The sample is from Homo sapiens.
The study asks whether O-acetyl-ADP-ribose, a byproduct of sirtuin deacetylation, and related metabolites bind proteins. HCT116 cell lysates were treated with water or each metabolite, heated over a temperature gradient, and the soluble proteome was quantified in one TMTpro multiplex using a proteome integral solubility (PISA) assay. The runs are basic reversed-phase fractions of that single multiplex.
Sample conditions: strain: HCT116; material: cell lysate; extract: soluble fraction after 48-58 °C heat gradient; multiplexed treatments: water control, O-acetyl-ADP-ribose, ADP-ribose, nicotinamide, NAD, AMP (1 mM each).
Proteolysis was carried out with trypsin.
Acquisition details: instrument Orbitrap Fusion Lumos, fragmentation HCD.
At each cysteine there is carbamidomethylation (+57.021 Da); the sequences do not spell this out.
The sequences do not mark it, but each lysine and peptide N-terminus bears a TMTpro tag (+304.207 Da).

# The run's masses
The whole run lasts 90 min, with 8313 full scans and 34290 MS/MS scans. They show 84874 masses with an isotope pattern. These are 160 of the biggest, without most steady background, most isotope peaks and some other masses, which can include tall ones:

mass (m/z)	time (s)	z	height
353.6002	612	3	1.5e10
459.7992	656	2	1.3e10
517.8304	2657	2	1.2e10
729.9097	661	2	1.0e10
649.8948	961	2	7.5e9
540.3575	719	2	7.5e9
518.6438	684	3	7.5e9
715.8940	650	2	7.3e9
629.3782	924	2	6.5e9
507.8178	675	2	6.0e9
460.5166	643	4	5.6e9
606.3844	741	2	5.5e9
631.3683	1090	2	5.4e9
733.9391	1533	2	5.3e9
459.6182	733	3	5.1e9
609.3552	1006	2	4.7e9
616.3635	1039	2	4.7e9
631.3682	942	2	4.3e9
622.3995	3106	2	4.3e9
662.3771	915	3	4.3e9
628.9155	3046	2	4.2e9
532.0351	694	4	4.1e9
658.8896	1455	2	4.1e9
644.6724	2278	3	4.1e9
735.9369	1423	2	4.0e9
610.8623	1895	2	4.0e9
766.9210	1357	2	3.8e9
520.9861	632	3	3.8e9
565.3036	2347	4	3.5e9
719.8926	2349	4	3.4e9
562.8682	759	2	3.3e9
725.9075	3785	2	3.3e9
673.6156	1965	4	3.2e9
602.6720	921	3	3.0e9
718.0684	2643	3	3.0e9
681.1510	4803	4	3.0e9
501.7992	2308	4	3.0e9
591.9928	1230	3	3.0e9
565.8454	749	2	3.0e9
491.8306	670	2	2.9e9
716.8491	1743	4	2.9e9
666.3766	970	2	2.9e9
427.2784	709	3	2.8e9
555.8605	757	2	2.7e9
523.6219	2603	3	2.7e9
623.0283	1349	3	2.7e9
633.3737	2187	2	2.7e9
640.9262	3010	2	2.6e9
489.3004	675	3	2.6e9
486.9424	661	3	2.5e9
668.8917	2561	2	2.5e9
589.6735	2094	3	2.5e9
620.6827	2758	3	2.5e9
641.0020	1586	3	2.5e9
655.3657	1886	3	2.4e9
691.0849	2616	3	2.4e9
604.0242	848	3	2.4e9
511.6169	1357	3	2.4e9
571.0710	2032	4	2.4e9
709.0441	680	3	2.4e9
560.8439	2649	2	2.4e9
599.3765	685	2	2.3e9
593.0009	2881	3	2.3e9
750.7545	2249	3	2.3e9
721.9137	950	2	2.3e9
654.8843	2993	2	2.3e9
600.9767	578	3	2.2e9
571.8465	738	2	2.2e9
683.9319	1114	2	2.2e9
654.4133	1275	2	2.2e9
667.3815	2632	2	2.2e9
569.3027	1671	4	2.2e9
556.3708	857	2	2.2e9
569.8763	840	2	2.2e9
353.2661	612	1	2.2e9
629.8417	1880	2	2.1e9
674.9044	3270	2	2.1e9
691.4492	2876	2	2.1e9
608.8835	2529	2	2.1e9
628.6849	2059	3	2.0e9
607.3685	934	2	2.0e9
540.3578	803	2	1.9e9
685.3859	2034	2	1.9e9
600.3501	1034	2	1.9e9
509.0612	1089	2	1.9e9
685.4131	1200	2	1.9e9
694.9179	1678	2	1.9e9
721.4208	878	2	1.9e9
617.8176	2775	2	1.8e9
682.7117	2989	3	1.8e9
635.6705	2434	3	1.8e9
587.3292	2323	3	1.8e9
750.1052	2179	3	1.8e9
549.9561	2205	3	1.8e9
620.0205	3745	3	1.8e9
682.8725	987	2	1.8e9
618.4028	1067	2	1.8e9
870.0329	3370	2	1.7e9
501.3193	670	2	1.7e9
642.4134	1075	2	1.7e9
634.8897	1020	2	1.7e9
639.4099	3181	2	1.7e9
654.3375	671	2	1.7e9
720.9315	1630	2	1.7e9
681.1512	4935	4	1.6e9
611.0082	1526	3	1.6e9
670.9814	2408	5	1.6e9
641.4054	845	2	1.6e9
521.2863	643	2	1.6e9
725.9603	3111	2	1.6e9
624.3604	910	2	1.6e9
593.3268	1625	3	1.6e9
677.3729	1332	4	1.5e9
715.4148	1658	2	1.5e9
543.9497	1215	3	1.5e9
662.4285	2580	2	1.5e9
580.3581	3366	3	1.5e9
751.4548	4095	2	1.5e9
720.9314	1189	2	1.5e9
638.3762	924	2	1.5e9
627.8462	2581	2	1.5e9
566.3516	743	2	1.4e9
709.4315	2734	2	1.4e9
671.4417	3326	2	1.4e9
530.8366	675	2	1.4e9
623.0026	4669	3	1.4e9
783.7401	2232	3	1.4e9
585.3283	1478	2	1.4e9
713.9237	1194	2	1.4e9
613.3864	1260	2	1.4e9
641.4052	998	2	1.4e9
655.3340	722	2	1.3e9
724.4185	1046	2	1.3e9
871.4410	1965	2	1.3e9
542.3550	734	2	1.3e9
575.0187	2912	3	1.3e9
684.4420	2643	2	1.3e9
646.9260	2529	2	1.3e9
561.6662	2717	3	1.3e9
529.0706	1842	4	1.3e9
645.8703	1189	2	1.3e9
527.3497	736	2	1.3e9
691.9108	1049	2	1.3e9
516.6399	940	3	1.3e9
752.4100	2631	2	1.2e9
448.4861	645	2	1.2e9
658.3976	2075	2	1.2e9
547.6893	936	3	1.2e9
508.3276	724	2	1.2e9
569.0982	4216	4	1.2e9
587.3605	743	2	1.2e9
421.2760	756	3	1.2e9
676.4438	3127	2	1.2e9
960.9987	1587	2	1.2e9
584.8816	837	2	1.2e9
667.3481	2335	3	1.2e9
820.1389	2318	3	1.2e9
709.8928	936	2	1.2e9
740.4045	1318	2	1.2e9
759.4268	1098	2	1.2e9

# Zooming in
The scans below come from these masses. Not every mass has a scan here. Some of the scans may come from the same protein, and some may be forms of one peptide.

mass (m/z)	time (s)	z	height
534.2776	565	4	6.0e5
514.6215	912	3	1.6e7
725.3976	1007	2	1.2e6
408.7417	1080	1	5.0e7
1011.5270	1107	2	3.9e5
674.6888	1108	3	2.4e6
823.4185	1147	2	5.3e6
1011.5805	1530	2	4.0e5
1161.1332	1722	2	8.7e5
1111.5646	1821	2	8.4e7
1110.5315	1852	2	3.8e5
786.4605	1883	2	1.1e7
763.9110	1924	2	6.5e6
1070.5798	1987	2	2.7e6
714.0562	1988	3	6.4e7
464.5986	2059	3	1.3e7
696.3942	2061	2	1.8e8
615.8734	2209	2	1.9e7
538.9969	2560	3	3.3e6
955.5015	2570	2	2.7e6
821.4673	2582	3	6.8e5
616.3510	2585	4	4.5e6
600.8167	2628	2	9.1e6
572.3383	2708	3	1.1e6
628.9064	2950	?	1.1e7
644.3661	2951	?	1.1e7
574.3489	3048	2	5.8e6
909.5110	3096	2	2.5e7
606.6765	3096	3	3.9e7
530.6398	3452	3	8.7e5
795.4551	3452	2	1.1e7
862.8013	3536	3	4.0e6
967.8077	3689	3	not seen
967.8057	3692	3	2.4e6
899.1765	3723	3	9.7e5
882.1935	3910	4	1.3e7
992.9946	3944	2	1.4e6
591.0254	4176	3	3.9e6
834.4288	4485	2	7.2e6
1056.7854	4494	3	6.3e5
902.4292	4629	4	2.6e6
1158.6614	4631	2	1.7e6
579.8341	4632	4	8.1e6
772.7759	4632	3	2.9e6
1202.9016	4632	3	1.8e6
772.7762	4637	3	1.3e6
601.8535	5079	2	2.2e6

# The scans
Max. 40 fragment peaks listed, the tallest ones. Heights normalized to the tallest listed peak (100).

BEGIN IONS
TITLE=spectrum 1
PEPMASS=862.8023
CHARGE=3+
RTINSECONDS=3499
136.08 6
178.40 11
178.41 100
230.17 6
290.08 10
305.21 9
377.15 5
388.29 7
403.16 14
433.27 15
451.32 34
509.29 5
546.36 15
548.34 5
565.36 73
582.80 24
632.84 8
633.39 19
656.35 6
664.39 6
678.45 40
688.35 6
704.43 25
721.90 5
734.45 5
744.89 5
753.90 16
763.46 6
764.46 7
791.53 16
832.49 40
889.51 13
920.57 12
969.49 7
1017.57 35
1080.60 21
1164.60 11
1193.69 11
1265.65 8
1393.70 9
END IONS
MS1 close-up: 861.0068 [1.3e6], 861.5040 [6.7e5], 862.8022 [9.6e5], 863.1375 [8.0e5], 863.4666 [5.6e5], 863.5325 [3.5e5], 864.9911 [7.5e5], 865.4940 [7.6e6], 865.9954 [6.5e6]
Annotated peaks: {"y(1) +K": 451.32, "y(2) +N": 565.36, "y(3) +I": 678.45, "y(4) +L": 791.53, "y(5) +E": 920.57, "y(6) +C": 1080.60, "y(7) +L": 1193.69, "b(1) +Q": 433.27, "b(2) +L": 546.36, "b(3) +S": 633.39, "b(4) +A": 704.43, "b(5) +Q": 832.49, "b(6) +G": 889.51, "b(7) +Q": 1017.57, "b(8) +M(ox)": 1164.60, "b(9) +T": 1265.65, "b(10) +Q": 1393.70, "y(2)-NH3": 548.34, "int. CE": 290.08, "int. QM(ox)T": 377.15, "int. LCE": 403.16, "tag ion": 305.21}
Best candidate: QLSAQGQM(ox)TQLCELINK
ID confidence: 99%
Source protein: COP9 signalosome complex subunit 3 (COPS3, Q9UNS2)

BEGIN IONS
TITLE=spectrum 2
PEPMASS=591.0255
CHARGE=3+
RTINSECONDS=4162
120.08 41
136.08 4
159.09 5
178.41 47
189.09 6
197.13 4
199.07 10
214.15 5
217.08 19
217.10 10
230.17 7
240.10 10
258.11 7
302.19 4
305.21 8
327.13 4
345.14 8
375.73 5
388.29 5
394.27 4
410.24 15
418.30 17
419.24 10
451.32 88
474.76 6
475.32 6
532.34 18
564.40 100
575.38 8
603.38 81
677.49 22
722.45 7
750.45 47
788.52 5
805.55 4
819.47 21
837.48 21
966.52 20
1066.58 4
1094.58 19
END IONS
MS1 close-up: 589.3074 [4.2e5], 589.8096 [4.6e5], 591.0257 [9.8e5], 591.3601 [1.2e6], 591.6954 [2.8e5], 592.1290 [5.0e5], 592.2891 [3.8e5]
Annotated peaks: {"y(1) +K": 451.32, "y(2) +L": 564.40, "y(3) +I": 677.49, "y(4) +Q": 805.55, "b(1) +I": 418.30, "b(2) +G": 475.32, "b(3) +G": 532.34, "b(4) +A": 603.38, "b(5) +F": 750.45, "b(6) +S": 837.48, "b(7) +E": 966.52, "b(8) +Q": 1094.58, "y(4)-NH3": 788.52, "b(6)-H2O": 819.47, "a(4)": 575.38, "a(5)": 722.45, "a(8)": 1066.58, "int. SE-CO": 189.09, "int. SE-H2O": 199.07, "int. SE": 217.08, "int. EQ-H2O": 240.10, "int. EQ": 258.11, "int. SEQ-H2O": 327.13, "int. SEQ": 345.14, "imm F": 120.08, "tag ion": 305.21}
Best candidate: IGGAFSEQILK
ID confidence: 99%
Source protein: NADP-dependent malic enzyme (ME1, P48163)

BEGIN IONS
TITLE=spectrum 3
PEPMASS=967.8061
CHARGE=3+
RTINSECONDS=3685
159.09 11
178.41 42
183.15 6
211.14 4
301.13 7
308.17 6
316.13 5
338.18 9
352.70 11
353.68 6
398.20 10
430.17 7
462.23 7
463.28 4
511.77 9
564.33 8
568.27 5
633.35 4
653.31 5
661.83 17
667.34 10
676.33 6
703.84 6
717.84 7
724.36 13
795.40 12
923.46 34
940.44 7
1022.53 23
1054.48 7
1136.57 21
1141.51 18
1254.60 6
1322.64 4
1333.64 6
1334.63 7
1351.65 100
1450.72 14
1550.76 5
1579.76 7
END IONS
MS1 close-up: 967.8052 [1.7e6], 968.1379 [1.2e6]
Annotated peaks: {"y(2) +YR": 338.18, "y(4) +TE": 568.27, "y(5) +V": 667.34, "y(8) +GTD": 940.44, "y(9) +N": 1054.48, "y(10) +S": 1141.51, "y(11) +L": 1254.60, "y(12) +P": 1351.65, "y(12)²⁺": 676.33, "y(13) +V": 1450.72, "y(14) +E": 1579.76, "b(2) +SA": 463.28, "b(3) +T": 564.33, "b(4) +C": 724.36, "b(5) +A": 795.40, "b(6) +Q": 923.46, "b(7) +V": 1022.53, "b(8) +N": 1136.57, "b(9) +W": 1322.64, "b(11) +EV": 1550.76, "y(12)-H2O": 1333.64, "y(12)-NH3": 1334.63, "int. PL-CO": 183.15, "int. PL": 211.14, "int. NW": 301.13, "int. WE": 316.13, "int. NWE": 430.17, "imm W": 159.09}
Best candidate: SATCAQVNWEVPLSNGTDVTEYR
ID confidence: 99%
Source protein: Fibronectin type-III domain-containing protein 3A (FNDC3A, Q9Y2H6)

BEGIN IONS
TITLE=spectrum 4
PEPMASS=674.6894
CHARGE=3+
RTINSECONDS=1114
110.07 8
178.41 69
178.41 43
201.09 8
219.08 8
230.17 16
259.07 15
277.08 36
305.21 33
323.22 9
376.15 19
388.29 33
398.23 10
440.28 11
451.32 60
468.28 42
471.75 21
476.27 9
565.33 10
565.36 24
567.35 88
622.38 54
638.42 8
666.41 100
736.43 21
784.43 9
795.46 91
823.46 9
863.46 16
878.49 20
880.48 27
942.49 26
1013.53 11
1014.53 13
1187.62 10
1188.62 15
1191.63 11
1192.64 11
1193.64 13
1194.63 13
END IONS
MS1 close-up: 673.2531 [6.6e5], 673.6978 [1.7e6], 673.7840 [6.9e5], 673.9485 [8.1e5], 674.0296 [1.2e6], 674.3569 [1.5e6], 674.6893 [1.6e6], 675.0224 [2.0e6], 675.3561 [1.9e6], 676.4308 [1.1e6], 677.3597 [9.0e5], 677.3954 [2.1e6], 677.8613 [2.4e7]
Annotated peaks: {"y(1) +K": 451.32, "y(2) +N": 565.36, "y(3) +G": 622.38, "y(4) +N": 736.43, "y(5) +S": 823.46, "y(6) +G": 880.48, "b(1) +Y": 468.28, "b(2) +V": 567.35, "b(3) +V": 666.41, "b(4) +E": 795.46, "b(5) +M(ox)": 942.49, "b(6) +A": 1013.53, "y(6)-NH3": 863.46, "b(5)-CH4SO": 878.49, "a(1)": 440.28, "a(3)": 638.42, "int. AE": 201.09, "int. M(ox)A": 219.08, "int. EM(ox)-H2O": 259.07, "int. EM(ox)": 277.08, "int. VEM(ox)": 376.15, "tag ion": 305.21, "b(6) iso1": 1014.53}
Best candidate: YVVEM(ox)AEGSNGNK
ID confidence: 99%
Source protein: Fibronectin type-III domain-containing protein 3A (FNDC3A, Q9Y2H6)

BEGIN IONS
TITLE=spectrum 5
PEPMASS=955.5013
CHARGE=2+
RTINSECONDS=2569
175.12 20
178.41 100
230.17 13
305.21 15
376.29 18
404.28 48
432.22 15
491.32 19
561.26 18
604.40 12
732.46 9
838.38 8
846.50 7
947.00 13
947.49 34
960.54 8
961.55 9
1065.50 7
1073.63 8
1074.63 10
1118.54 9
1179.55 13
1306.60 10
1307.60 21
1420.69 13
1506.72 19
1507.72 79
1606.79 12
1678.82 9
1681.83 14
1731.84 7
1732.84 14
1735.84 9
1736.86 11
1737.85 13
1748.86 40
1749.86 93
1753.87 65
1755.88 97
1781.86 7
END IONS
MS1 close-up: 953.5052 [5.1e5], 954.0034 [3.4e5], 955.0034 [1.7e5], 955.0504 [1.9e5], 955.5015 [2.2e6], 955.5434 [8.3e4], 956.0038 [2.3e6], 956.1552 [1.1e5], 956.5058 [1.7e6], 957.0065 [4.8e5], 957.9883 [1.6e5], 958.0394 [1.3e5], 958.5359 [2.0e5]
Annotated peaks: {"y(1) +R": 175.12, "y(3) +QE": 432.22, "y(4) +E": 561.26, "y(10)": 1306.60, "y(12) +SI": 1506.72, "b(1) +V": 404.28, "b(2) +S": 491.32, "b(3) +I": 604.40, "b(4) +Q": 732.46, "b(5) +N": 846.50, "b(6) +N": 960.54, "b(7) +L": 1073.63, "a(1)": 376.29, "tag ion": 305.21, "b(6) iso1": 961.55, "b(7) iso1": 1074.63}
Best candidate: VSIQNNLFEEQER
ID confidence: 99%
Source protein: TRAF-type zinc finger domain-containing protein 1 (TRAFD1, O14545)

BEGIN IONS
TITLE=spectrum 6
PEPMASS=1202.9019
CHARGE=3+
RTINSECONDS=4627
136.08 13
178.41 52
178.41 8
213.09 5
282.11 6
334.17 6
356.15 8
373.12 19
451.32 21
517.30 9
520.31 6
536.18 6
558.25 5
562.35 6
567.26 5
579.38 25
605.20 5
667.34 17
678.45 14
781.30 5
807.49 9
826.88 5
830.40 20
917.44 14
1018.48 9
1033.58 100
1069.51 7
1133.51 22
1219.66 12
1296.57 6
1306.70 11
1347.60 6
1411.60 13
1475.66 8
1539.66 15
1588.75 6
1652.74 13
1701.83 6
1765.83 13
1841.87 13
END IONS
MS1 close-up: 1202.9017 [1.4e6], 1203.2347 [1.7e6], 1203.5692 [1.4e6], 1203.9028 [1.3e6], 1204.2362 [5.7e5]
Annotated peaks: {"y(1) +K": 451.32, "y(2) +Q": 579.38, "y(3) +V": 678.45, "y(4) +E": 807.49, "y(6) +PE": 1033.58, "y(6)²⁺": 517.30, "y(7) +W": 1219.66, "y(8) +S": 1306.70, "y(12)": 1841.87, "b(2) +SQ": 520.31, "b(3) +M(ox)": 667.34, "b(4) +Y": 830.40, "b(5) +S": 917.44, "b(6) +T": 1018.48, "b(7) +D": 1133.51, "b(8) +Y": 1296.57, "b(9) +D": 1411.60, "b(10) +Q": 1539.66, "b(11) +I": 1652.74, "b(12) +L": 1765.83, "y(2)-NH3": 562.35, "b(7)-CH4SO": 1069.51, "b(9)-CH4SO": 1347.60, "b(10)-CH4SO": 1475.66, "b(11)-CH4SO": 1588.75, "b(12)-CH4SO": 1701.83, "int. PD": 213.09, "int. PEE": 356.15, "int. PDC": 373.12, "int. PDCY": 536.18, "imm Y": 136.08}
Best candidate: SQM(ox)YSTDYDQILPDCYSWPEEVQK
ID confidence: 99%
Source protein: NADP-dependent malic enzyme (ME1, P48163)

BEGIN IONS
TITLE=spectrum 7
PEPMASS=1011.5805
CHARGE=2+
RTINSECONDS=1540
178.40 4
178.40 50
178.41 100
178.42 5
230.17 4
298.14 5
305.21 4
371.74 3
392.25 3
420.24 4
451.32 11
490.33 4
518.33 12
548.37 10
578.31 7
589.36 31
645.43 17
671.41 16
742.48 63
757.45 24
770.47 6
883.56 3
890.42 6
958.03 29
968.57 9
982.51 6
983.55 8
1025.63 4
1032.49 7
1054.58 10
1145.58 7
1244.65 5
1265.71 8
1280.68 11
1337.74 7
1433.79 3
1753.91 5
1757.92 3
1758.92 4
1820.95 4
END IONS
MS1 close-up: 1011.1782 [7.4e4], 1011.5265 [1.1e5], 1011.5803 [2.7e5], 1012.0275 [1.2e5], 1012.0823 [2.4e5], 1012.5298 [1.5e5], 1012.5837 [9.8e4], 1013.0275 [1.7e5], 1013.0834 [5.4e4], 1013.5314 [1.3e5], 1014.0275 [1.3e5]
Annotated peaks: {"y(1) +K": 451.32, "y(2) +P": 548.37, "y(3) +P": 645.43, "y(4) +P": 742.48, "y(6) +PE": 968.57, "y(9) +PEA": 1265.71, "y(11) +PA": 1433.79, "b(3) +GGV": 518.33, "b(4) +A": 589.36, "b(6) +PA": 757.45, "b(8) +PE": 983.55, "b(9) +A": 1054.58, "b(11) +PE": 1280.68, "a(3)": 490.33, "int. APE": 298.14, "tag ion": 305.21}
Best candidate: GGVAPAPEAPEPPPK
ID confidence: 99%
Source protein: Disks large-associated protein 4 (DLGAP4, Q9Y2H0)

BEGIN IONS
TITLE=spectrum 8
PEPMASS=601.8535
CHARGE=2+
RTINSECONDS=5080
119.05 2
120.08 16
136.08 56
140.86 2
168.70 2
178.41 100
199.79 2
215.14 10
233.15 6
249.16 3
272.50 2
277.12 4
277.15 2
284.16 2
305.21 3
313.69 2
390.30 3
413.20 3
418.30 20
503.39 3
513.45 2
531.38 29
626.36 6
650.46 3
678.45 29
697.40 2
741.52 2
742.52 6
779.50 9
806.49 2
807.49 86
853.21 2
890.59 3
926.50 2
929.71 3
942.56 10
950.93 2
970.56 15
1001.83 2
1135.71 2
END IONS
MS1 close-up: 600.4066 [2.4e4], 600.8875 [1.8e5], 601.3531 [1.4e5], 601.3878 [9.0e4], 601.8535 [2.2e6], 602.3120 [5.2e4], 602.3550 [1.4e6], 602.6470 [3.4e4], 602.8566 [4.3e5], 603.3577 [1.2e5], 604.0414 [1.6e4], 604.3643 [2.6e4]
Annotated peaks: {"y(2) +LT": 233.15, "b(1) +L": 418.30, "b(2) +L": 531.38, "b(3) +F": 678.45, "b(4) +E": 807.49, "b(5) +Y": 970.56, "y(2)-H2O": 215.14, "a(1)": 390.30, "a(2)": 503.39, "a(3)": 650.46, "a(4)": 779.50, "a(5)": 942.56, "int. YL-CO": 249.16, "int. FE": 277.12, "int. YL": 277.15, "imm F": 120.08, "imm Y": 136.08, "tag ion": 305.21}
Best candidate: LLFEYLT
ID confidence: 95%
Source protein: Histidine--tRNA ligase, cytoplasmic (HARS1, P12081) (or a close relative)

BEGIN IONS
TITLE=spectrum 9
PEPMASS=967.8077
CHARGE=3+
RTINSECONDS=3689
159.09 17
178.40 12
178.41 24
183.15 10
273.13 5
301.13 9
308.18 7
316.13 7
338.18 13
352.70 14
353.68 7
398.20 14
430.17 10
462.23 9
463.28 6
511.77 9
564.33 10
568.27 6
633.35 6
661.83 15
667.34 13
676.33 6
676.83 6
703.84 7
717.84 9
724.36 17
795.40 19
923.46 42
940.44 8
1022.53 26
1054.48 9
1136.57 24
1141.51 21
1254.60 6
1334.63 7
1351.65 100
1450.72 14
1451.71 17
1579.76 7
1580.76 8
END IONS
Same precursor as scan 3 and at about the same time. The peaks in common include scan 3's y(8), y(9), y(10), y(11), y(12), y(12)²⁺, y(13) and y(14).
Annotated peaks: {"y(2) +YR": 338.18, "y(4) +TE": 568.27, "y(5) +V": 667.34, "y(8) +GTD": 940.44, "y(9) +N": 1054.48, "y(10) +S": 1141.51, "y(11) +L": 1254.60, "y(12) +P": 1351.65, "y(12)²⁺": 676.33, "y(13) +V": 1450.72, "y(14) +E": 1579.76, "b(2) +SA": 463.28, "b(3) +T": 564.33, "b(4) +C": 724.36, "b(5) +A": 795.40, "b(6) +Q": 923.46, "b(7) +V": 1022.53, "b(8) +N": 1136.57, "y(12)-NH3": 1334.63, "int. NW-CO": 273.13, "int. NW": 301.13, "int. WE": 316.13, "int. NWE": 430.17, "imm W": 159.09, "y(12)²⁺ iso1": 676.83, "y(13) iso1": 1451.71, "y(14) iso1": 1580.76}
Best candidate: SATCAQVNWEVPLSNGTDVTEYR
ID confidence: 99%
Source protein: Fibronectin type-III domain-containing protein 3A (FNDC3A, Q9Y2H6)

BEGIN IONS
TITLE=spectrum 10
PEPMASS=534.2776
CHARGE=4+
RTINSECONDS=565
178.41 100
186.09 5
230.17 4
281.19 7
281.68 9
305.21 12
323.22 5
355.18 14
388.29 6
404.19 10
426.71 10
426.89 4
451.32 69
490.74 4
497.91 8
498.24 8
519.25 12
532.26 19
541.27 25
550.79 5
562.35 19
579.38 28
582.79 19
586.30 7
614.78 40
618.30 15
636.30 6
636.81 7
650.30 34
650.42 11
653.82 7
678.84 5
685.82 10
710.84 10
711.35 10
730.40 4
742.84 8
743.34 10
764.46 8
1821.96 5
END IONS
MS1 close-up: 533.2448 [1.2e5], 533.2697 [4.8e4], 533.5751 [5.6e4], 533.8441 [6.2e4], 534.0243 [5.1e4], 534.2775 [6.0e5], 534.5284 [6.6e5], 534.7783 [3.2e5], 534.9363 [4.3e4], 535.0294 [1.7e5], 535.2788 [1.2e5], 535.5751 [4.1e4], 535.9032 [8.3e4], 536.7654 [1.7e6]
Annotated peaks: {"y(1) +K": 451.32, "y(2) +Q": 579.38, "y(3) +A": 650.42, "y(4) +N": 764.46, "b(4)²⁺": 426.71, "b(5)²⁺ +Q": 490.74, "b(6)²⁺ +T": 541.27, "b(7)²⁺ +M(ox)": 614.78, "b(8)²⁺ +A": 650.30, "b(9)²⁺ +A": 685.82, "b(10)²⁺ +N": 742.84, "y(2)-NH3": 562.35, "y(2)-NH3²⁺": 281.68, "b(6)-H2O²⁺": 532.26, "int. AN": 186.09, "tag ion": 305.21, "b(10)²⁺ iso1": 743.34}
Best candidate: REM(ox)DQTM(ox)AANAQK
ID confidence: 99%
Source protein: UMP-CMP kinase (CMPK1, P30085)

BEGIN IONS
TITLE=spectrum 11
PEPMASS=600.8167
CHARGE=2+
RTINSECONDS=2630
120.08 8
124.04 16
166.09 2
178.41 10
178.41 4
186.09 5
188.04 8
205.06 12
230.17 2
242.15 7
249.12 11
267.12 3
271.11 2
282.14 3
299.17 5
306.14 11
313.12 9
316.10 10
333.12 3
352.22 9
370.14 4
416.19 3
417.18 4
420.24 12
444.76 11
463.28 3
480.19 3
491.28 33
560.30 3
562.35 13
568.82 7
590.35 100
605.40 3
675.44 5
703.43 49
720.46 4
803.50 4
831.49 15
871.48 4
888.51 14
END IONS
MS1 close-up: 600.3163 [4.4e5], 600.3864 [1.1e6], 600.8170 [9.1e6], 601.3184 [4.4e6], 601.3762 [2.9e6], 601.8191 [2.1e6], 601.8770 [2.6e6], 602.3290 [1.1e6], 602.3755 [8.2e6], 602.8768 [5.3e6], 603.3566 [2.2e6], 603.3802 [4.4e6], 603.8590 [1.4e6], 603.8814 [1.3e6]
Annotated peaks: {"y(1) +F": 166.09, "y(2) +M(ox)": 313.12, "y(3) +G": 370.14, "b(1) +D": 420.24, "b(2) +A": 491.28, "b(3) +V": 590.35, "b(4) +L": 703.43, "b(5) +Q": 831.49, "b(6) +G": 888.51, "y(2)-CH4SO": 249.12, "y(3)-CH4SO": 306.14, "y(4)-H2O": 480.19, "b(6)-NH3": 871.48, "a(2)": 463.28, "a(3)": 562.35, "a(4)": 675.44, "a(5)": 803.50, "prec-CH4SO²⁺": 568.82, "int. QG": 186.09, "int. GM(ox)": 205.06, "int. LQ": 242.15, "int. LQG": 299.17, "int. QGM(ox)": 333.12, "imm F": 120.08}
Best candidate: DAVLQGM(ox)F
ID confidence: 99%
Source protein: Glutamate--cysteine ligase catalytic subunit (GCLC, P48506)

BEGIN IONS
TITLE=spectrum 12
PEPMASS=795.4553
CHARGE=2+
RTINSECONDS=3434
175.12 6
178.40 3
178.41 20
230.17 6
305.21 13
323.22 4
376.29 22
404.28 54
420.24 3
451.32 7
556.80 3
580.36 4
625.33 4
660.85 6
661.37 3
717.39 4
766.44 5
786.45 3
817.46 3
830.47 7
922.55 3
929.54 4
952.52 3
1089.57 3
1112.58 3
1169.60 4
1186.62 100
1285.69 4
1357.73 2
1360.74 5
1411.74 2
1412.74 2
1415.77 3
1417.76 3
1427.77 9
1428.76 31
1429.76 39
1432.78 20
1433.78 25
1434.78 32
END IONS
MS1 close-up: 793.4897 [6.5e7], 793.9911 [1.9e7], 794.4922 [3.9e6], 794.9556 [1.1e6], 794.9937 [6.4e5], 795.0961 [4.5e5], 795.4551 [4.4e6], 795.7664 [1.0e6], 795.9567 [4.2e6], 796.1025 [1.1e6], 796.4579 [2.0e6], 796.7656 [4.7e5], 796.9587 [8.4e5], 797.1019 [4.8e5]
Annotated peaks: {"y(1) +R": 175.12, "y(8)": 830.47, "y(9) +V": 929.54, "y(10) +C": 1089.57, "y(11) +P": 1186.62, "b(1) +V": 404.28, "b(3) +PC": 661.37, "b(5) +VG": 817.46, "y(11)-NH3": 1169.60, "a(1)": 376.29, "prec-H2O²⁺": 786.45, "tag ion": 305.21}
Best candidate: VPCVGLSIGVER
ID confidence: 99%
Source protein: Histidine--tRNA ligase, cytoplasmic (HARS1, P12081) (or a close relative)

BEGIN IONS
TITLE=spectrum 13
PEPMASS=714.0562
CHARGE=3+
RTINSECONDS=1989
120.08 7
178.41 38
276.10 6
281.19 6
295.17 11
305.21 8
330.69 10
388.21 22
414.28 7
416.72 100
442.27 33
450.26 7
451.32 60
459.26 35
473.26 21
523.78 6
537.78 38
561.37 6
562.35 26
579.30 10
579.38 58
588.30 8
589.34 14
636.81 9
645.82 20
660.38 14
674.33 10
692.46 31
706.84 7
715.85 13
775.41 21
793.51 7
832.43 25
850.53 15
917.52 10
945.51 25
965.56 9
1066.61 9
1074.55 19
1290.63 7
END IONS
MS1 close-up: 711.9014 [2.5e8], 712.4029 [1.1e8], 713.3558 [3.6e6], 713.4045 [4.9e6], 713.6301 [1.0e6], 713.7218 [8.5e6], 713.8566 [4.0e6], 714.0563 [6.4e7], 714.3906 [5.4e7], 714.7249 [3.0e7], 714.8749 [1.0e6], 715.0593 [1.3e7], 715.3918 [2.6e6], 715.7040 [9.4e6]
Annotated peaks: {"y(1) +K": 451.32, "y(2) +Q": 579.38, "y(3) +L": 692.46, "y(4) +T": 793.51, "y(5) +G": 850.53, "y(6) +D": 965.56, "y(7) +T": 1066.61, "b(1) +H": 442.27, "b(2) +F": 589.34, "b(2)²⁺": 295.17, "b(3) +A": 660.38, "b(3)²⁺": 330.69, "b(4) +D": 775.41, "b(4)²⁺": 388.21, "b(5) +G": 832.43, "b(5)²⁺": 416.72, "b(6) +L": 945.51, "b(6)²⁺": 473.26, "b(7) +E": 1074.55, "b(7)²⁺": 537.78, "b(8)²⁺ +T": 588.30, "b(9) +D": 1290.63, "b(9)²⁺": 645.82, "b(10)²⁺ +G": 674.33, "y(2)-H2O": 561.37, "y(2)-NH3": 562.35, "b(8)-H2O²⁺": 579.30, "b(9)-H2O²⁺": 636.81, "b(11)-H2O²⁺": 715.85, "a(1)": 414.28, "a(6)": 917.52, "imm F": 120.08, "tag ion": 305.21}
Best candidate: HFADGLETDGTLQK
ID confidence: 99%
Source protein: Kinetochore-associated protein DSN1 homolog (DSN1, Q9H410)

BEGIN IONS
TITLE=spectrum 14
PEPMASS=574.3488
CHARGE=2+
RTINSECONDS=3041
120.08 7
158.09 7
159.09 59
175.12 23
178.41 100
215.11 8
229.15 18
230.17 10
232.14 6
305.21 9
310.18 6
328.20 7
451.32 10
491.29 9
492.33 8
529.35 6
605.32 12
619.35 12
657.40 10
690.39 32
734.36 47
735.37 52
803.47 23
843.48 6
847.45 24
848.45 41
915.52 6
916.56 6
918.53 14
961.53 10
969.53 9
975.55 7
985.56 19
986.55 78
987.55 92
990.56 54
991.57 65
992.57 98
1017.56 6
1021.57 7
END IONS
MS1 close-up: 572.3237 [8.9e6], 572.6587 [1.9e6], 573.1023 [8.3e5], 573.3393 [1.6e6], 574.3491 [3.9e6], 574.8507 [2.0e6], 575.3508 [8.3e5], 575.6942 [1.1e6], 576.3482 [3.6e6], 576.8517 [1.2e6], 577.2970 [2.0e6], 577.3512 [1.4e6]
Annotated peaks: {"y(1) +R": 175.12, "y(2) +G": 232.14, "y(5) +ALL": 529.35, "y(6) +Q": 657.40, "b(1) +W": 491.29, "b(2) +Q": 619.35, "b(3) +A": 690.39, "b(4) +L": 803.47, "b(5) +L": 916.56, "y(1)-NH3": 158.09, "y(2)-NH3": 215.11, "y(3)-NH3": 328.20, "imm W": 159.09, "tag ion": 305.21}
Best candidate: WQALLGR
ID confidence: 99%
Source protein: Interleukin-17 receptor A (IL17RA, Q96F46)

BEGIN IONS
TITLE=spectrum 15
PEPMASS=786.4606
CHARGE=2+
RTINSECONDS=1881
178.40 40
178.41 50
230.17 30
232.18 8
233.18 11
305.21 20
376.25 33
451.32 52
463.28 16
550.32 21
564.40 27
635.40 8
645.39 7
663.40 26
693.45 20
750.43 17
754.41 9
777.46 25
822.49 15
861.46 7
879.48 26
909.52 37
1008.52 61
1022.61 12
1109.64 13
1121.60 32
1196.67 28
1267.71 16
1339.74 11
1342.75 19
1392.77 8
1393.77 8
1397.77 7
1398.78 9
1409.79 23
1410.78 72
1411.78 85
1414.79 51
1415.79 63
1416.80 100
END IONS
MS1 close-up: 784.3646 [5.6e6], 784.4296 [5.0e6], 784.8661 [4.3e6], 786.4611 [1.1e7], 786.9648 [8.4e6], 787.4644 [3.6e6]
Annotated peaks: {"y(1) +K": 451.32, "y(2) +L": 564.40, "y(3) +E": 693.45, "y(4) +E": 822.49, "y(5) +S": 909.52, "y(6) +L": 1022.61, "y(7) +S": 1109.64, "y(8) +S": 1196.67, "b(1) +A": 376.25, "b(2) +S": 463.28, "b(3) +S": 550.32, "b(4) +L": 663.40, "b(5) +S": 750.43, "b(6) +E": 879.48, "b(7) +E": 1008.52, "b(8) +L": 1121.60, "b(4)-H2O": 645.39, "b(6)-H2O": 861.46, "a(4)": 635.40, "prec-H2O²⁺": 777.46, "tag ion": 305.21}
Best candidate: ASSLSEELK
ID confidence: 99%
Source protein: Kinetochore-associated protein DSN1 homolog (DSN1, Q9H410)

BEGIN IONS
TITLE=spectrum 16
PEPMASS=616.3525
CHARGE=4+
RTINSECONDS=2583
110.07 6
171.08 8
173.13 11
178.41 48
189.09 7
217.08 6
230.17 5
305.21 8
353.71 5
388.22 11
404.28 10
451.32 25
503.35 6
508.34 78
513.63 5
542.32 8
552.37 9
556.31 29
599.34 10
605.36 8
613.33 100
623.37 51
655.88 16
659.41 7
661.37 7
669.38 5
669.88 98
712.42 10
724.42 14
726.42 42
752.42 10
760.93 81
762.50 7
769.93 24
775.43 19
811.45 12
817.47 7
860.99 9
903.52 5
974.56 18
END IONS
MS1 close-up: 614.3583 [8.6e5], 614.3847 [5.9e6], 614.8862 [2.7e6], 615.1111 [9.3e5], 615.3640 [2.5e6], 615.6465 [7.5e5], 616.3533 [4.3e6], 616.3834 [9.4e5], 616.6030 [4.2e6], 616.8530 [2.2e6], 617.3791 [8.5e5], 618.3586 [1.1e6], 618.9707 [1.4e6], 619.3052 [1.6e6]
Annotated peaks: {"y(1) +K": 451.32, "y(2) +G": 508.34, "y(3) +D": 623.37, "y(4) +T": 724.42, "y(5) +S": 811.45, "b(1) +V": 404.28, "b(2) +V": 503.35, "b(6)": 903.52, "b(7) +A": 974.56, "b(8)²⁺ +H": 556.31, "b(9)²⁺ +N": 613.33, "b(10)²⁺ +L": 669.88, "b(11)²⁺ +I": 726.42, "b(12)²⁺ +S": 769.93, "y(3)-H2O": 605.36, "y(4)-H2O²⁺": 353.71, "b(10)-NH3²⁺": 661.37, "b(12)-H2O²⁺": 760.93, "b(13)-H2O²⁺": 817.47, "b(14)-H2O²⁺": 860.99, "int. ST-H2O": 171.08, "int. ST": 189.09, "int. TD": 217.08, "imm H": 110.07, "tag ion": 305.21}
Best candidate: VVGTQNAHNLISISTDGK
ID confidence: 99%
Source protein: Cytoplasmic dynein 1 intermediate chain 2 (DYNC1I2, Q13409)

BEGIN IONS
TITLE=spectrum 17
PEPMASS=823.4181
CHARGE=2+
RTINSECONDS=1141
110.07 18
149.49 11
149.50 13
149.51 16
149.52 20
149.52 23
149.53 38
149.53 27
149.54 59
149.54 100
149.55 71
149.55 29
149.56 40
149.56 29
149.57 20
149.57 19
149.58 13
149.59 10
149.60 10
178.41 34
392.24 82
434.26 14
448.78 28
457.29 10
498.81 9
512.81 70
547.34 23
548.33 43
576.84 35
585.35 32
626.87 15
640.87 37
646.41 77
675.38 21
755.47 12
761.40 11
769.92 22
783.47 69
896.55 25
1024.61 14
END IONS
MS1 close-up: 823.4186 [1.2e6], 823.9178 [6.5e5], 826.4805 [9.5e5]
Annotated peaks: none
Best candidate: none found

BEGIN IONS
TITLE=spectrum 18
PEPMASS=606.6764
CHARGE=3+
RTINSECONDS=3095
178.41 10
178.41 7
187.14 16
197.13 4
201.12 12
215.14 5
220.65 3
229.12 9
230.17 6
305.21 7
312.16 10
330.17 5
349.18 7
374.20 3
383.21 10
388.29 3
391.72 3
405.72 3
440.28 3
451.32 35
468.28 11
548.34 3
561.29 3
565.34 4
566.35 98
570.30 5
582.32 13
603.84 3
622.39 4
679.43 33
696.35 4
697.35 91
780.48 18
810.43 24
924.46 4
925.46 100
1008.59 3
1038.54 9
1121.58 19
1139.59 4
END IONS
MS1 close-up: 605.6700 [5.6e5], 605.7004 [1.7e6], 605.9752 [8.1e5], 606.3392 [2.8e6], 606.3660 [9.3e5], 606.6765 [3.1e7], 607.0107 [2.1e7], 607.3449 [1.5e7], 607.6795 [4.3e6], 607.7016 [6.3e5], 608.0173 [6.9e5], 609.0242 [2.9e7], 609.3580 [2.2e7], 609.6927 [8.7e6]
Annotated peaks: {"y(1) +K": 451.32, "y(2) +D": 566.35, "y(3) +I": 679.43, "y(4) +T": 780.48, "y(6) +DL": 1008.59, "b(1) +Y": 468.28, "b(2) +N": 582.32, "b(3) +D": 697.35, "b(4) +I": 810.43, "b(5) +D": 925.46, "b(6) +L": 1038.54, "b(7) +T": 1139.59, "y(2)-H2O": 548.34, "b(7)-H2O": 1121.58, "a(1)": 440.28, "int. LT-CO": 187.14, "int. LT-H2O": 197.13, "int. DI-CO": 201.12, "int. LT": 215.14, "int. DI": 229.12, "int. DLT-H2O": 312.16, "int. DLT": 330.17, "tag ion": 305.21}
Best candidate: YNDIDLTIDK
ID confidence: 99%
Source protein: Glutamate--cysteine ligase catalytic subunit (GCLC, P48506)

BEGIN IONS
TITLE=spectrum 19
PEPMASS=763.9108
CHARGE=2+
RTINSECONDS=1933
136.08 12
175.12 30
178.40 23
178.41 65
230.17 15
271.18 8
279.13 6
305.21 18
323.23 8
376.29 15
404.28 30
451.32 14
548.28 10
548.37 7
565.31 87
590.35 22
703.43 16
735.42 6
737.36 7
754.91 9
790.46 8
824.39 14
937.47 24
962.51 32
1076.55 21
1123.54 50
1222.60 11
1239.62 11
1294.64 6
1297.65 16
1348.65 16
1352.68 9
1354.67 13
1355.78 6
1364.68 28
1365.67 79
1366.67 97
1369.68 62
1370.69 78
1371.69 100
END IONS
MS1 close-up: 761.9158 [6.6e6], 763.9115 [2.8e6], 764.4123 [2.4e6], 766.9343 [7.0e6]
Annotated peaks: {"y(1) +R": 175.12, "y(4) +NYL": 565.31, "y(6) +GD": 737.36, "y(7) +S": 824.39, "y(8) +L": 937.47, "y(10) +GE": 1123.54, "b(1) +V": 404.28, "b(3) +GE": 590.35, "b(4) +L": 703.43, "b(5) +S": 790.46, "b(7) +GD": 962.51, "b(8) +N": 1076.55, "b(9) +Y": 1239.62, "y(2)-NH3": 271.18, "y(4)-NH3": 548.28, "a(1)": 376.29, "prec-H2O²⁺": 754.91, "imm Y": 136.08, "tag ion": 305.21}
Best candidate: VGELSGDNYLR
ID confidence: 99%
Source protein: Interleukin-17 receptor A (IL17RA, Q96F46)

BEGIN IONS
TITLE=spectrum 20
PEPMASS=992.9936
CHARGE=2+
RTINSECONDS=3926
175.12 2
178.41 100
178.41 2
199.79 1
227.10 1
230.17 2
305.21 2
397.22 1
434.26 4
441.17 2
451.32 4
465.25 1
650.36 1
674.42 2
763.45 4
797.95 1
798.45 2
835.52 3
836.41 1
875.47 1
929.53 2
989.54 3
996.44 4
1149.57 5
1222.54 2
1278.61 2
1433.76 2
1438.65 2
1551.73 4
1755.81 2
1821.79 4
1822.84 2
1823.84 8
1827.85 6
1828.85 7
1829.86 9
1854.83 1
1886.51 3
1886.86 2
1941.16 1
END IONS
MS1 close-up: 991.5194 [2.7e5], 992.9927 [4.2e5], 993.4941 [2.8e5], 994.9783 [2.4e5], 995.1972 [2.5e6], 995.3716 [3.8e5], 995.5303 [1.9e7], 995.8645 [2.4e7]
Annotated peaks: {"y(1) +R": 175.12, "y(6)": 650.36, "y(7) +L": 763.45, "y(9) +PE": 989.54, "y(10) +C": 1149.57, "y(11) +E": 1278.61, "y(12) +C": 1438.65, "y(13) +L": 1551.73, "b(1) +E": 434.26, "b(4) +LCE": 836.41, "b(5) +C": 996.44, "b(7) +PE": 1222.54, "y(8)-NH3": 875.47, "tag ion": 305.21}
Best candidate: ELCECPELLGSAFR
ID confidence: 99%
Source protein: Glutamate--cysteine ligase catalytic subunit (GCLC, P48506)

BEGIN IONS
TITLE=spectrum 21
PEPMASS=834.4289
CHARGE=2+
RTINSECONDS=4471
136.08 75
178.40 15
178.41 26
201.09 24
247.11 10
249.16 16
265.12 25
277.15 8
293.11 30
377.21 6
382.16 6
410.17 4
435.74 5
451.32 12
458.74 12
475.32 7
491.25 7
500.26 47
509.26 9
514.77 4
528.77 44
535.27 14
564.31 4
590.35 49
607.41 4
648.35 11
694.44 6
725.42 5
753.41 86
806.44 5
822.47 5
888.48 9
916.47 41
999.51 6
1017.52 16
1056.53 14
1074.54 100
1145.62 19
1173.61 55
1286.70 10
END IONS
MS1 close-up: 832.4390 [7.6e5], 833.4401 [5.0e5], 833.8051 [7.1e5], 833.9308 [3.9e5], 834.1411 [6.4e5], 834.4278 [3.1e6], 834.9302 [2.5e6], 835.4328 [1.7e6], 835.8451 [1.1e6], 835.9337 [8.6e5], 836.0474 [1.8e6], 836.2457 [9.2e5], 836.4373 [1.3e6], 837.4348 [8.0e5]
Annotated peaks: {"y(3) +YEA": 382.16, "b(2) +GL": 475.32, "b(3) +D": 590.35, "b(4) +Y": 753.41, "b(5) +Y": 916.47, "b(6) +T": 1017.52, "b(7) +G": 1074.54, "b(8) +V": 1173.61, "b(9) +I": 1286.70, "y(2)-H2O": 201.09, "b(6)-H2O": 999.51, "b(7)-H2O": 1056.53, "a(4)": 725.42, "a(5)": 888.48, "a(8)": 1145.62, "int. YT-H2O": 247.11, "int. IY-CO": 249.16, "int. YT": 265.12, "int. IY": 277.15, "int. YE": 293.11, "imm Y": 136.08}
Best candidate: GLDYYTGVIYEA
ID confidence: 99%
Source protein: Histidine--tRNA ligase, cytoplasmic (HARS1, P12081) (or a close relative)

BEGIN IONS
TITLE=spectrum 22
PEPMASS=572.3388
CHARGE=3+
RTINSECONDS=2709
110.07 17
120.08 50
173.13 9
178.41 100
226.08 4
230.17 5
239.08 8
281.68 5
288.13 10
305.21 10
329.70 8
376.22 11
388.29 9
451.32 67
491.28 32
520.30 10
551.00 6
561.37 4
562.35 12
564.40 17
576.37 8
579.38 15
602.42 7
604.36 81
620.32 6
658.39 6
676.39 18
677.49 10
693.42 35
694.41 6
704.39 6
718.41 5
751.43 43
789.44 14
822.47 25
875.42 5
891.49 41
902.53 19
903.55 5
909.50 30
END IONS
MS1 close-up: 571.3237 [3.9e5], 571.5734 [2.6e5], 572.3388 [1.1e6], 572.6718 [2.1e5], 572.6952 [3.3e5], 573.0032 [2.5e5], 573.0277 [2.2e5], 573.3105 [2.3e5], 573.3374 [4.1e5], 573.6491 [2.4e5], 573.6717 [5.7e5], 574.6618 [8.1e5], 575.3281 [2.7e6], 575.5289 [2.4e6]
Annotated peaks: {"y(1) +K": 451.32, "y(2) +Q": 579.38, "y(3) +N": 693.42, "b(2) +GE": 491.28, "b(3) +I": 604.36, "b(4) +F": 751.43, "b(5) +A": 822.47, "b(6) +S": 909.50, "y(2)-H2O": 561.37, "y(2)-NH3": 562.35, "y(2)-NH3²⁺": 281.68, "y(3)-NH3": 676.39, "b(6)-H2O": 891.49, "a(3)": 576.37, "imm F": 120.08, "tag ion": 305.21}
Best candidate: GEIFASINQK
ID confidence: 99%
Source protein: COP9 signalosome complex subunit 3 (COPS3, Q9UNS2)

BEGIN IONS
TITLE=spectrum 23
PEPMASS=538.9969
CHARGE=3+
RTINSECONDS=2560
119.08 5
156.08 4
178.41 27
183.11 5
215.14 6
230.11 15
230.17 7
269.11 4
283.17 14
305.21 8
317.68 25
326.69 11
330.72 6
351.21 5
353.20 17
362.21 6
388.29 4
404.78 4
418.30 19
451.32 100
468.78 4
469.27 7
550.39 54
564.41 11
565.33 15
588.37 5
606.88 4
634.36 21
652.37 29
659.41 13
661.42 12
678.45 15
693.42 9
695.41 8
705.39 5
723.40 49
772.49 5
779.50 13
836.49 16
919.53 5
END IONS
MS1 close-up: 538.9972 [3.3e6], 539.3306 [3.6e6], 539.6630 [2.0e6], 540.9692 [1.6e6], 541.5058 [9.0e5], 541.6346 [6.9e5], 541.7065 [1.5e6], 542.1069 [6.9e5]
Annotated peaks: {"y(1) +K": 451.32, "y(2) +V": 550.39, "y(3) +Q": 678.45, "y(4) +T": 779.50, "b(1) +L": 418.30, "b(2) +M(ox)": 565.33, "b(3) +S": 652.37, "b(4) +A": 723.40, "b(5) +L": 836.49, "y(3)-NH3": 661.42, "b(3)-CH4SO": 588.37, "b(3)-H2O": 634.36, "b(4)-CH4SO": 659.41, "b(4)-H2O": 705.39, "b(5)-CH4SO": 772.49, "b(6)-H2O": 919.53, "a(4)": 695.41, "int. LT": 215.14, "int. TQ": 230.11, "tag ion": 305.21}
Best candidate: LM(ox)SALTQVK
ID confidence: 99%
Source protein: Isoform 2 of Ras GTPase-activating protein nGAP (RASAL2, Q9UJF2-2) (or a close relative)

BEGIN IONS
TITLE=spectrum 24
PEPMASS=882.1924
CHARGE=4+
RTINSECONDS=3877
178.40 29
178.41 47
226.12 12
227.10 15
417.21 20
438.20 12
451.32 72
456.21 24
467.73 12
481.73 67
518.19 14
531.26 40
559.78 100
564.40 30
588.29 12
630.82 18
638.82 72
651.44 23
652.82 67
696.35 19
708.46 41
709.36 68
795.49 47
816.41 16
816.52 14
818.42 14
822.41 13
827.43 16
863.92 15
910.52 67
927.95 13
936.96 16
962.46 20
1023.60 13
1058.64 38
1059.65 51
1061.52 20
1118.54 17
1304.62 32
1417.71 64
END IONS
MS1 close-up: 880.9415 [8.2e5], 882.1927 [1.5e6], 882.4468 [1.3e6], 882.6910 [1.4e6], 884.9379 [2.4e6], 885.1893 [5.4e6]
Annotated peaks: {"y(1) +K": 451.32, "y(2) +L": 564.40, "y(3) +S": 651.44, "y(4) +G": 708.46, "y(5) +S": 795.49, "y(6) +D": 910.52, "y(7) +L": 1023.60, "y(13)²⁺": 827.43, "b(3) +FED": 696.35, "b(4)²⁺ +H": 417.21, "b(5) +E": 962.46, "b(5)²⁺": 481.73, "b(6) +V": 1061.52, "b(6)²⁺": 531.26, "b(7) +G": 1118.54, "b(7)²⁺": 559.78, "b(8) +W": 1304.62, "b(8)²⁺": 652.82, "b(9) +L": 1417.71, "b(9)²⁺": 709.36, "b(11)²⁺ +PE": 822.41, "b(13)²⁺ +TQ": 936.96, "y(13)-H2O²⁺": 818.42, "b(12)-H2O²⁺": 863.92, "b(13)-H2O²⁺": 927.95, "int. QP": 226.12, "int. PE": 227.10, "int. PETQ": 456.21}
Best candidate: FEDHEVGWLPETQPQGSM(ox)NLDSGSLK
ID confidence: 99%
Source protein: Protein Shroom1 (SHROOM1, Q2M3G4)

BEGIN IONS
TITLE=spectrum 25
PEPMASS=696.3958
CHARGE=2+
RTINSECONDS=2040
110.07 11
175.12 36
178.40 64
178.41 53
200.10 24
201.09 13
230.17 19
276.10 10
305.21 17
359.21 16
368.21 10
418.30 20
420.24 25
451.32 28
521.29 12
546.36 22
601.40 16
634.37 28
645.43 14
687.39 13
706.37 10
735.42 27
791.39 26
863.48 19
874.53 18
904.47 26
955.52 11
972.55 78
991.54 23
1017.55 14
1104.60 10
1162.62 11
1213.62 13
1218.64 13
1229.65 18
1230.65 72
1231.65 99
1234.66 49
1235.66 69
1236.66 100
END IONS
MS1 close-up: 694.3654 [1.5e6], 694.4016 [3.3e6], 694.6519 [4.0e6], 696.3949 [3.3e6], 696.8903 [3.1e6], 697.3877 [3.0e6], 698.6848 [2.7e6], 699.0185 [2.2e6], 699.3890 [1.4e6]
Annotated peaks: {"y(1) +R": 175.12, "y(5)": 601.40, "y(9)": 972.55, "b(1) +D": 420.24, "b(5)": 791.39, "b(6) +L": 904.47, "b(7) +L": 1017.55, "y(9)-NH3": 955.52, "prec-H2O²⁺": 687.39, "tag ion": 305.21}
Best candidate: DQGGELLSLR
ID confidence: 99%
Source protein: Histidine--tRNA ligase, cytoplasmic (HARS1, P12081) (or a close relative)

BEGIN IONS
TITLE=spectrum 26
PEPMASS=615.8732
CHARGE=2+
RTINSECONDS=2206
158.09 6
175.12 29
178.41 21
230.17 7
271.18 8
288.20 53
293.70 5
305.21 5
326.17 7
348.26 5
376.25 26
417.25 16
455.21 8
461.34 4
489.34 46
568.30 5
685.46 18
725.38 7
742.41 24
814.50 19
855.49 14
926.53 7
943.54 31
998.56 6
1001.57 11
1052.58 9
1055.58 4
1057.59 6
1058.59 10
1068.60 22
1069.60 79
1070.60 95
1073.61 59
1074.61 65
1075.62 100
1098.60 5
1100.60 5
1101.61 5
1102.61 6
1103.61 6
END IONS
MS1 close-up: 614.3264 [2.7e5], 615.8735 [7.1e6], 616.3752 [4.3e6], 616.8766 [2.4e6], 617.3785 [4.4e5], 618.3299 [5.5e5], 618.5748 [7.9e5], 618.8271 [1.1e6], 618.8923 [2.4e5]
Annotated peaks: {"y(1) +R": 175.12, "y(2) +L": 288.20, "y(3) +E": 417.25, "y(6) +PVE": 742.41, "y(7) +L": 855.49, "b(1) +A": 376.25, "b(2) +L": 489.34, "b(4) +PV": 685.46, "b(5) +E": 814.50, "b(6) +E": 943.54, "y(1)-NH3": 158.09, "y(2)-NH3": 271.18, "y(6)-NH3": 725.38, "a(1)": 348.26, "a(2)": 461.34, "int. PVE": 326.17, "int. PVEE": 455.21, "int. PVEEL": 568.30, "tag ion": 305.21}
Best candidate: ALPVEELR
ID confidence: 99%
Source protein: Protein Shroom1 (SHROOM1, Q2M3G4)

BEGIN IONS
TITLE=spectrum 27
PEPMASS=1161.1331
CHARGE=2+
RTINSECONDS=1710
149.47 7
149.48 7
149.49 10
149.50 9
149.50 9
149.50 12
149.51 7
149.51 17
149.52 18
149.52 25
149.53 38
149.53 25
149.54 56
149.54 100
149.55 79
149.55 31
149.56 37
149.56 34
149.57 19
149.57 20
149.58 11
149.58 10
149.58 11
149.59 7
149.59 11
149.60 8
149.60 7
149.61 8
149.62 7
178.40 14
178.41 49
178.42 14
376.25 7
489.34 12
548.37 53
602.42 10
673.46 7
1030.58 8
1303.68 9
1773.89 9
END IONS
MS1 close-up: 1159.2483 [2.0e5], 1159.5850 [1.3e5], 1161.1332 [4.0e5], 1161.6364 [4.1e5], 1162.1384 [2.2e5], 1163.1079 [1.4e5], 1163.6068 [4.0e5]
Annotated peaks: {"y(2) +PK": 548.37, "b(1) +A": 376.25, "b(2) +L": 489.34, "b(3) +L": 602.42, "b(4) +A": 673.46, "b(7) +NQD": 1030.58, "b(10) +SGE": 1303.68, "b(14)": 1773.89}
Best candidate: ALLANQDSGEVQQDPK
ID confidence: 90%
Source protein: Serine--tRNA ligase, mitochondrial (SARS2, Q9NP81)

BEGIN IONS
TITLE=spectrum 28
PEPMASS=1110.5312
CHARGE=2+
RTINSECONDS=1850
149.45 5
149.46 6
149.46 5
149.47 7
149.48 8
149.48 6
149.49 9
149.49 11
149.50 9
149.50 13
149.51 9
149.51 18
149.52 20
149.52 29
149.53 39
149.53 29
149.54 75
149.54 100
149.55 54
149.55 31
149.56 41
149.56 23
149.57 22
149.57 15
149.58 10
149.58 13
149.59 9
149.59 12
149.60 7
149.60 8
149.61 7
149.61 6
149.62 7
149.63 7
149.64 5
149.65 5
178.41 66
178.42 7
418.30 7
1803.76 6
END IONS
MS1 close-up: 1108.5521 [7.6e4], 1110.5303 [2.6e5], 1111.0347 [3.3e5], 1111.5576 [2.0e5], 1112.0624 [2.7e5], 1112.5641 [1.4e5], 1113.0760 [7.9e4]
Annotated peaks: {"b(1) +L": 418.30}
Best candidate: LSCGQSPYTETTTWER
ID confidence: 60%
Not ruled out: another sequence or form - 40%
Source protein: Isoform 2 of Ras GTPase-activating protein nGAP (RASAL2, Q9UJF2-2), if the peptide is right

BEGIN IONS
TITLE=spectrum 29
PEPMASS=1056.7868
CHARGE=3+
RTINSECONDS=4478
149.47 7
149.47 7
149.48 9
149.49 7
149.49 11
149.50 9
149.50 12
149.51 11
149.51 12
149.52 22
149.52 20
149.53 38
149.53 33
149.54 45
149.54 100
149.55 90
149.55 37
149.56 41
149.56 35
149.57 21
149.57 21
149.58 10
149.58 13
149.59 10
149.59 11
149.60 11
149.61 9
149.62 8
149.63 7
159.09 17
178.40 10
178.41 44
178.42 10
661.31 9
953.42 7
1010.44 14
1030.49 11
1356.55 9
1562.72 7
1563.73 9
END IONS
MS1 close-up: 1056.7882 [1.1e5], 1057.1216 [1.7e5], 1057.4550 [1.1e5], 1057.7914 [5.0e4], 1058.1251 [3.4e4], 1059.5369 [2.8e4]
Annotated peaks: none
Best candidate: none found

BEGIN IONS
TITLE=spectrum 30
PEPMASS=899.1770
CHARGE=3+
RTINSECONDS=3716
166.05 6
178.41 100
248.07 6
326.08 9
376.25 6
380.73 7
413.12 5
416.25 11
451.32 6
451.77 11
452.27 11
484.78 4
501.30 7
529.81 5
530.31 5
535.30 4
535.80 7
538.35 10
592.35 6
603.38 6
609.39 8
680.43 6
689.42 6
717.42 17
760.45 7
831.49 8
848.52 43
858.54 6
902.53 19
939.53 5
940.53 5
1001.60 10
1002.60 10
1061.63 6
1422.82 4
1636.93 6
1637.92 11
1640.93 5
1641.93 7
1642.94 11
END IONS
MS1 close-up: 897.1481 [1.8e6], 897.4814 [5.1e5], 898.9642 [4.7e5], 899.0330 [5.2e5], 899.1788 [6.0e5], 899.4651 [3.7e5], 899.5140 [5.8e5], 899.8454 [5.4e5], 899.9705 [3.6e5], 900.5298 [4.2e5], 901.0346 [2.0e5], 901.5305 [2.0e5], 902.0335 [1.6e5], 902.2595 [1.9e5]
Annotated peaks: {"y(1) +K": 451.32, "y(2) +S": 538.35, "y(3) +A": 609.39, "y(4) +A": 680.43, "y(6) +PA": 848.52, "y(8) +NV": 1061.63, "b(1) +A": 376.25, "b(4) +ELA": 689.42, "b(5) +A": 760.45, "b(6) +A": 831.49, "b(7) +A": 902.53, "b(8) +V": 1001.60, "y(6)-NH3²⁺": 416.25, "b(8) iso1": 1002.60}
Best candidate: AELAAAAVGSSTTSINVPAAASK
ID confidence: 99%
Source protein: Gamma-tubulin complex component 2 (TUBGCP2, Q9BSJ2)

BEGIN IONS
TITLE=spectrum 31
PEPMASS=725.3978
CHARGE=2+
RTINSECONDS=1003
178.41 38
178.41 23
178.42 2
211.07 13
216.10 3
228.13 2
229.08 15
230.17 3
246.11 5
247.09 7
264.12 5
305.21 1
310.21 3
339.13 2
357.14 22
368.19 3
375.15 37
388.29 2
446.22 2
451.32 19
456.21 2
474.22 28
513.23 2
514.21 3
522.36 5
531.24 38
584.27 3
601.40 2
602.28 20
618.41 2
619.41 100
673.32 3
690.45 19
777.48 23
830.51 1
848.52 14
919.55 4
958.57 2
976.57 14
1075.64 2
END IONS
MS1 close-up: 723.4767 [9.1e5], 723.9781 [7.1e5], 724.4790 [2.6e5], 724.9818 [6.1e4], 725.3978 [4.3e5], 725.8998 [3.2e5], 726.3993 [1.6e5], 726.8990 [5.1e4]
Annotated peaks: none
Best candidate: unassigned

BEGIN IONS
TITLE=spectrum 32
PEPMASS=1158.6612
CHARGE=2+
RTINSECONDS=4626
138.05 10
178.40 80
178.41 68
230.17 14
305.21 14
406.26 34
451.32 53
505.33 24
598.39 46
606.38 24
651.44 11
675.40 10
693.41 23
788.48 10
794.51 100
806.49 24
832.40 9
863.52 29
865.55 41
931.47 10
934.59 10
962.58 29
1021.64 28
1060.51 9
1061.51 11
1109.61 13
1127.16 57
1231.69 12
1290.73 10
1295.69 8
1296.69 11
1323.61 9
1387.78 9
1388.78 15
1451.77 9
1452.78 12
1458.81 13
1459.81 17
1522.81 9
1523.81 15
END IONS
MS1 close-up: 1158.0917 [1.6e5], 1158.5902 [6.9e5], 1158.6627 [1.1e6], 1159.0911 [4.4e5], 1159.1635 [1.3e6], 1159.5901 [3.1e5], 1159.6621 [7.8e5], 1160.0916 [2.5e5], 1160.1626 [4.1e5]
Annotated peaks: {"y(1) +K": 451.32, "y(2) +F": 598.39, "y(4) +PV": 794.51, "y(5) +A": 865.55, "y(7) +GV": 1021.64, "b(1) +T": 406.26, "b(2) +V": 505.33, "b(3) +T": 606.38, "b(4) +S": 693.41, "b(5) +L": 806.49, "b(6) +G": 863.52, "b(7) +V": 962.58, "b(8) +M(ox)": 1109.61, "b(10) +AD": 1295.69, "b(12) +GV": 1451.77, "b(13) +A": 1522.81, "y(10)-CH4SO": 1290.73, "b(4)-H2O": 675.40, "b(5)-H2O": 788.48, "b(10)-CH4SO": 1231.69, "b(12)-CH4SO": 1387.78, "b(13)-CH4SO": 1458.81, "a(7)": 934.59, "tag ion": 305.21, "b(10) iso1": 1296.69, "b(12)-CH4SO iso1": 1388.78, "b(12) iso1": 1452.78, "b(13)-CH4SO iso1": 1459.81, "b(13) iso1": 1523.81}
Best candidate: TVTSLGVM(ox)ADGVAPVFK
ID confidence: 99%
Source protein: WW domain-binding protein 4 (WBP4, O75554)

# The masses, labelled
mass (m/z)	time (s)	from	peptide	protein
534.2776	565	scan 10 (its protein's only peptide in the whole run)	REM(ox)DQTM(ox)AANAQK	CMPK1 (rests on one peptide)
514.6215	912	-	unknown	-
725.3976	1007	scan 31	unknown	-
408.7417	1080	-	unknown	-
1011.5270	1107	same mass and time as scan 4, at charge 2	YVVEM(ox)AEGSNGNK	FNDC3A
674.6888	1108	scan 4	YVVEM(ox)AEGSNGNK	FNDC3A
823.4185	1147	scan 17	unknown	-
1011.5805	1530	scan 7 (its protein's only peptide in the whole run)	GGVAPAPEAPEPPPK	DLGAP4 (rests on one peptide)
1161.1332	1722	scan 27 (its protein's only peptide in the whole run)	ALLANQDSGEVQQDPK	SARS2 (rests on one peptide)
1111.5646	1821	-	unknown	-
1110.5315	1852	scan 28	LSCGQSPYTETTTWER (uncertain)	RASAL2, if the peptide is right
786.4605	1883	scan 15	ASSLSEELK	DSN1
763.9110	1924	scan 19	VGELSGDNYLR	IL17RA
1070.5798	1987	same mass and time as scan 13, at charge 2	HFADGLETDGTLQK	DSN1
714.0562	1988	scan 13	HFADGLETDGTLQK	DSN1
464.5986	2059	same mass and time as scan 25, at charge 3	DQGGELLSLR	HARS1 (or a close relative)
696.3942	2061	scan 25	DQGGELLSLR	HARS1 (or a close relative)
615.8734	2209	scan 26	ALPVEELR	SHROOM1
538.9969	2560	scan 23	LM(ox)SALTQVK	RASAL2 (or a close relative)
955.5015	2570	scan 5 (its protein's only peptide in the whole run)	VSIQNNLFEEQER	TRAFD1 (rests on one peptide)
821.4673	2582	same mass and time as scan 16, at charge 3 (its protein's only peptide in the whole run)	VVGTQNAHNLISISTDGK	DYNC1I2 (rests on one peptide)
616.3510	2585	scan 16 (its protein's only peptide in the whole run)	VVGTQNAHNLISISTDGK	DYNC1I2 (rests on one peptide)
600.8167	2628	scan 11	DAVLQGM(ox)F	GCLC
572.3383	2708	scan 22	GEIFASINQK	COPS3
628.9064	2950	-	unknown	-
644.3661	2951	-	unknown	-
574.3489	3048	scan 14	WQALLGR	IL17RA
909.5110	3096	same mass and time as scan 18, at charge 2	YNDIDLTIDK	GCLC
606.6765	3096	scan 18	YNDIDLTIDK	GCLC
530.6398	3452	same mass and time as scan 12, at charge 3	VPCVGLSIGVER	HARS1 (or a close relative)
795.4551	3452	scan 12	VPCVGLSIGVER	HARS1 (or a close relative)
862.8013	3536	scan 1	QLSAQGQM(ox)TQLCELINK	COPS3
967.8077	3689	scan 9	SATCAQVNWEVPLSNGTDVTEYR	FNDC3A
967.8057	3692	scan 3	SATCAQVNWEVPLSNGTDVTEYR	FNDC3A
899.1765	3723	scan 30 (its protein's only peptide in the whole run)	AELAAAAVGSSTTSINVPAAASK	TUBGCP2 (rests on one peptide)
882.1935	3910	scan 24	FEDHEVGWLPETQPQGSM(ox)NLDSGSLK	SHROOM1
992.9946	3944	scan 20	ELCECPELLGSAFR	GCLC
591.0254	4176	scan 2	IGGAFSEQILK	ME1
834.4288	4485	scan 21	GLDYYTGVIYEA	HARS1 (or a close relative)
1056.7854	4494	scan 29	unknown	-
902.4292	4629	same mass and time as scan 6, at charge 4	SQM(ox)YSTDYDQILPDCYSWPEEVQK	ME1
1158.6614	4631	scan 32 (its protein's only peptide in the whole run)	TVTSLGVM(ox)ADGVAPVFK	WBP4 (rests on one peptide)
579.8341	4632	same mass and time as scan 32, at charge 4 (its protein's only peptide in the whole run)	TVTSLGVM(ox)ADGVAPVFK	WBP4 (rests on one peptide)
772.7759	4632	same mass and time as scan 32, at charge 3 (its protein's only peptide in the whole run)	TVTSLGVM(ox)ADGVAPVFK	WBP4 (rests on one peptide)
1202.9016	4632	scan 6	SQM(ox)YSTDYDQILPDCYSWPEEVQK	ME1
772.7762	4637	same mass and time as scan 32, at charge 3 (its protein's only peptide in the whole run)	TVTSLGVM(ox)ADGVAPVFK	WBP4 (rests on one peptide)
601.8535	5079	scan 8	LLFEYLT	HARS1 (or a close relative)

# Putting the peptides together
- Scans 1 and 22: 2 peptides of COP9 signalosome complex subunit 3 (COPS3, Q9UNS2). These scans cover residues 14-30 and 345-354 of its 423 residues.
- Scans 2 and 6: 2 peptides of NADP-dependent malic enzyme (ME1, P48163). These scans cover residues 382-392 and 542-565 of its 572 residues.
- Scans 3, 4 and 9: 2 peptides of Fibronectin type-III domain-containing protein 3A (FNDC3A, Q9Y2H6). These scans cover residues 599-611 and 771-793 of its 1198 residues.
- Scans 8, 12, 21 and 25: 4 peptides of Histidine--tRNA ligase, cytoplasmic (HARS1, P12081). These scans cover residues 119-128, 304-310, 327-338 and 377-388 of its 509 residues. Each could also come from a close relative.
- Scans 11, 18 and 20: 3 peptides of Glutamate--cysteine ligase catalytic subunit (GCLC, P48506). These scans cover residues 343-352, 477-484 and 611-624 of its 637 residues.
- Scans 13 and 15: 2 peptides of Kinetochore-associated protein DSN1 homolog (DSN1, Q9H410). These scans cover residues 168-190 of its 356 residues.
- Scans 14 and 19: 2 peptides of Interleukin-17 receptor A (IL17RA, Q96F46). These scans cover residues 455-461 and 550-560 of its 866 residues.
- Scans 24 and 26: 2 peptides of Protein Shroom1 (SHROOM1, Q2M3G4). These scans cover residues 268-293 and 780-787 of its 852 residues.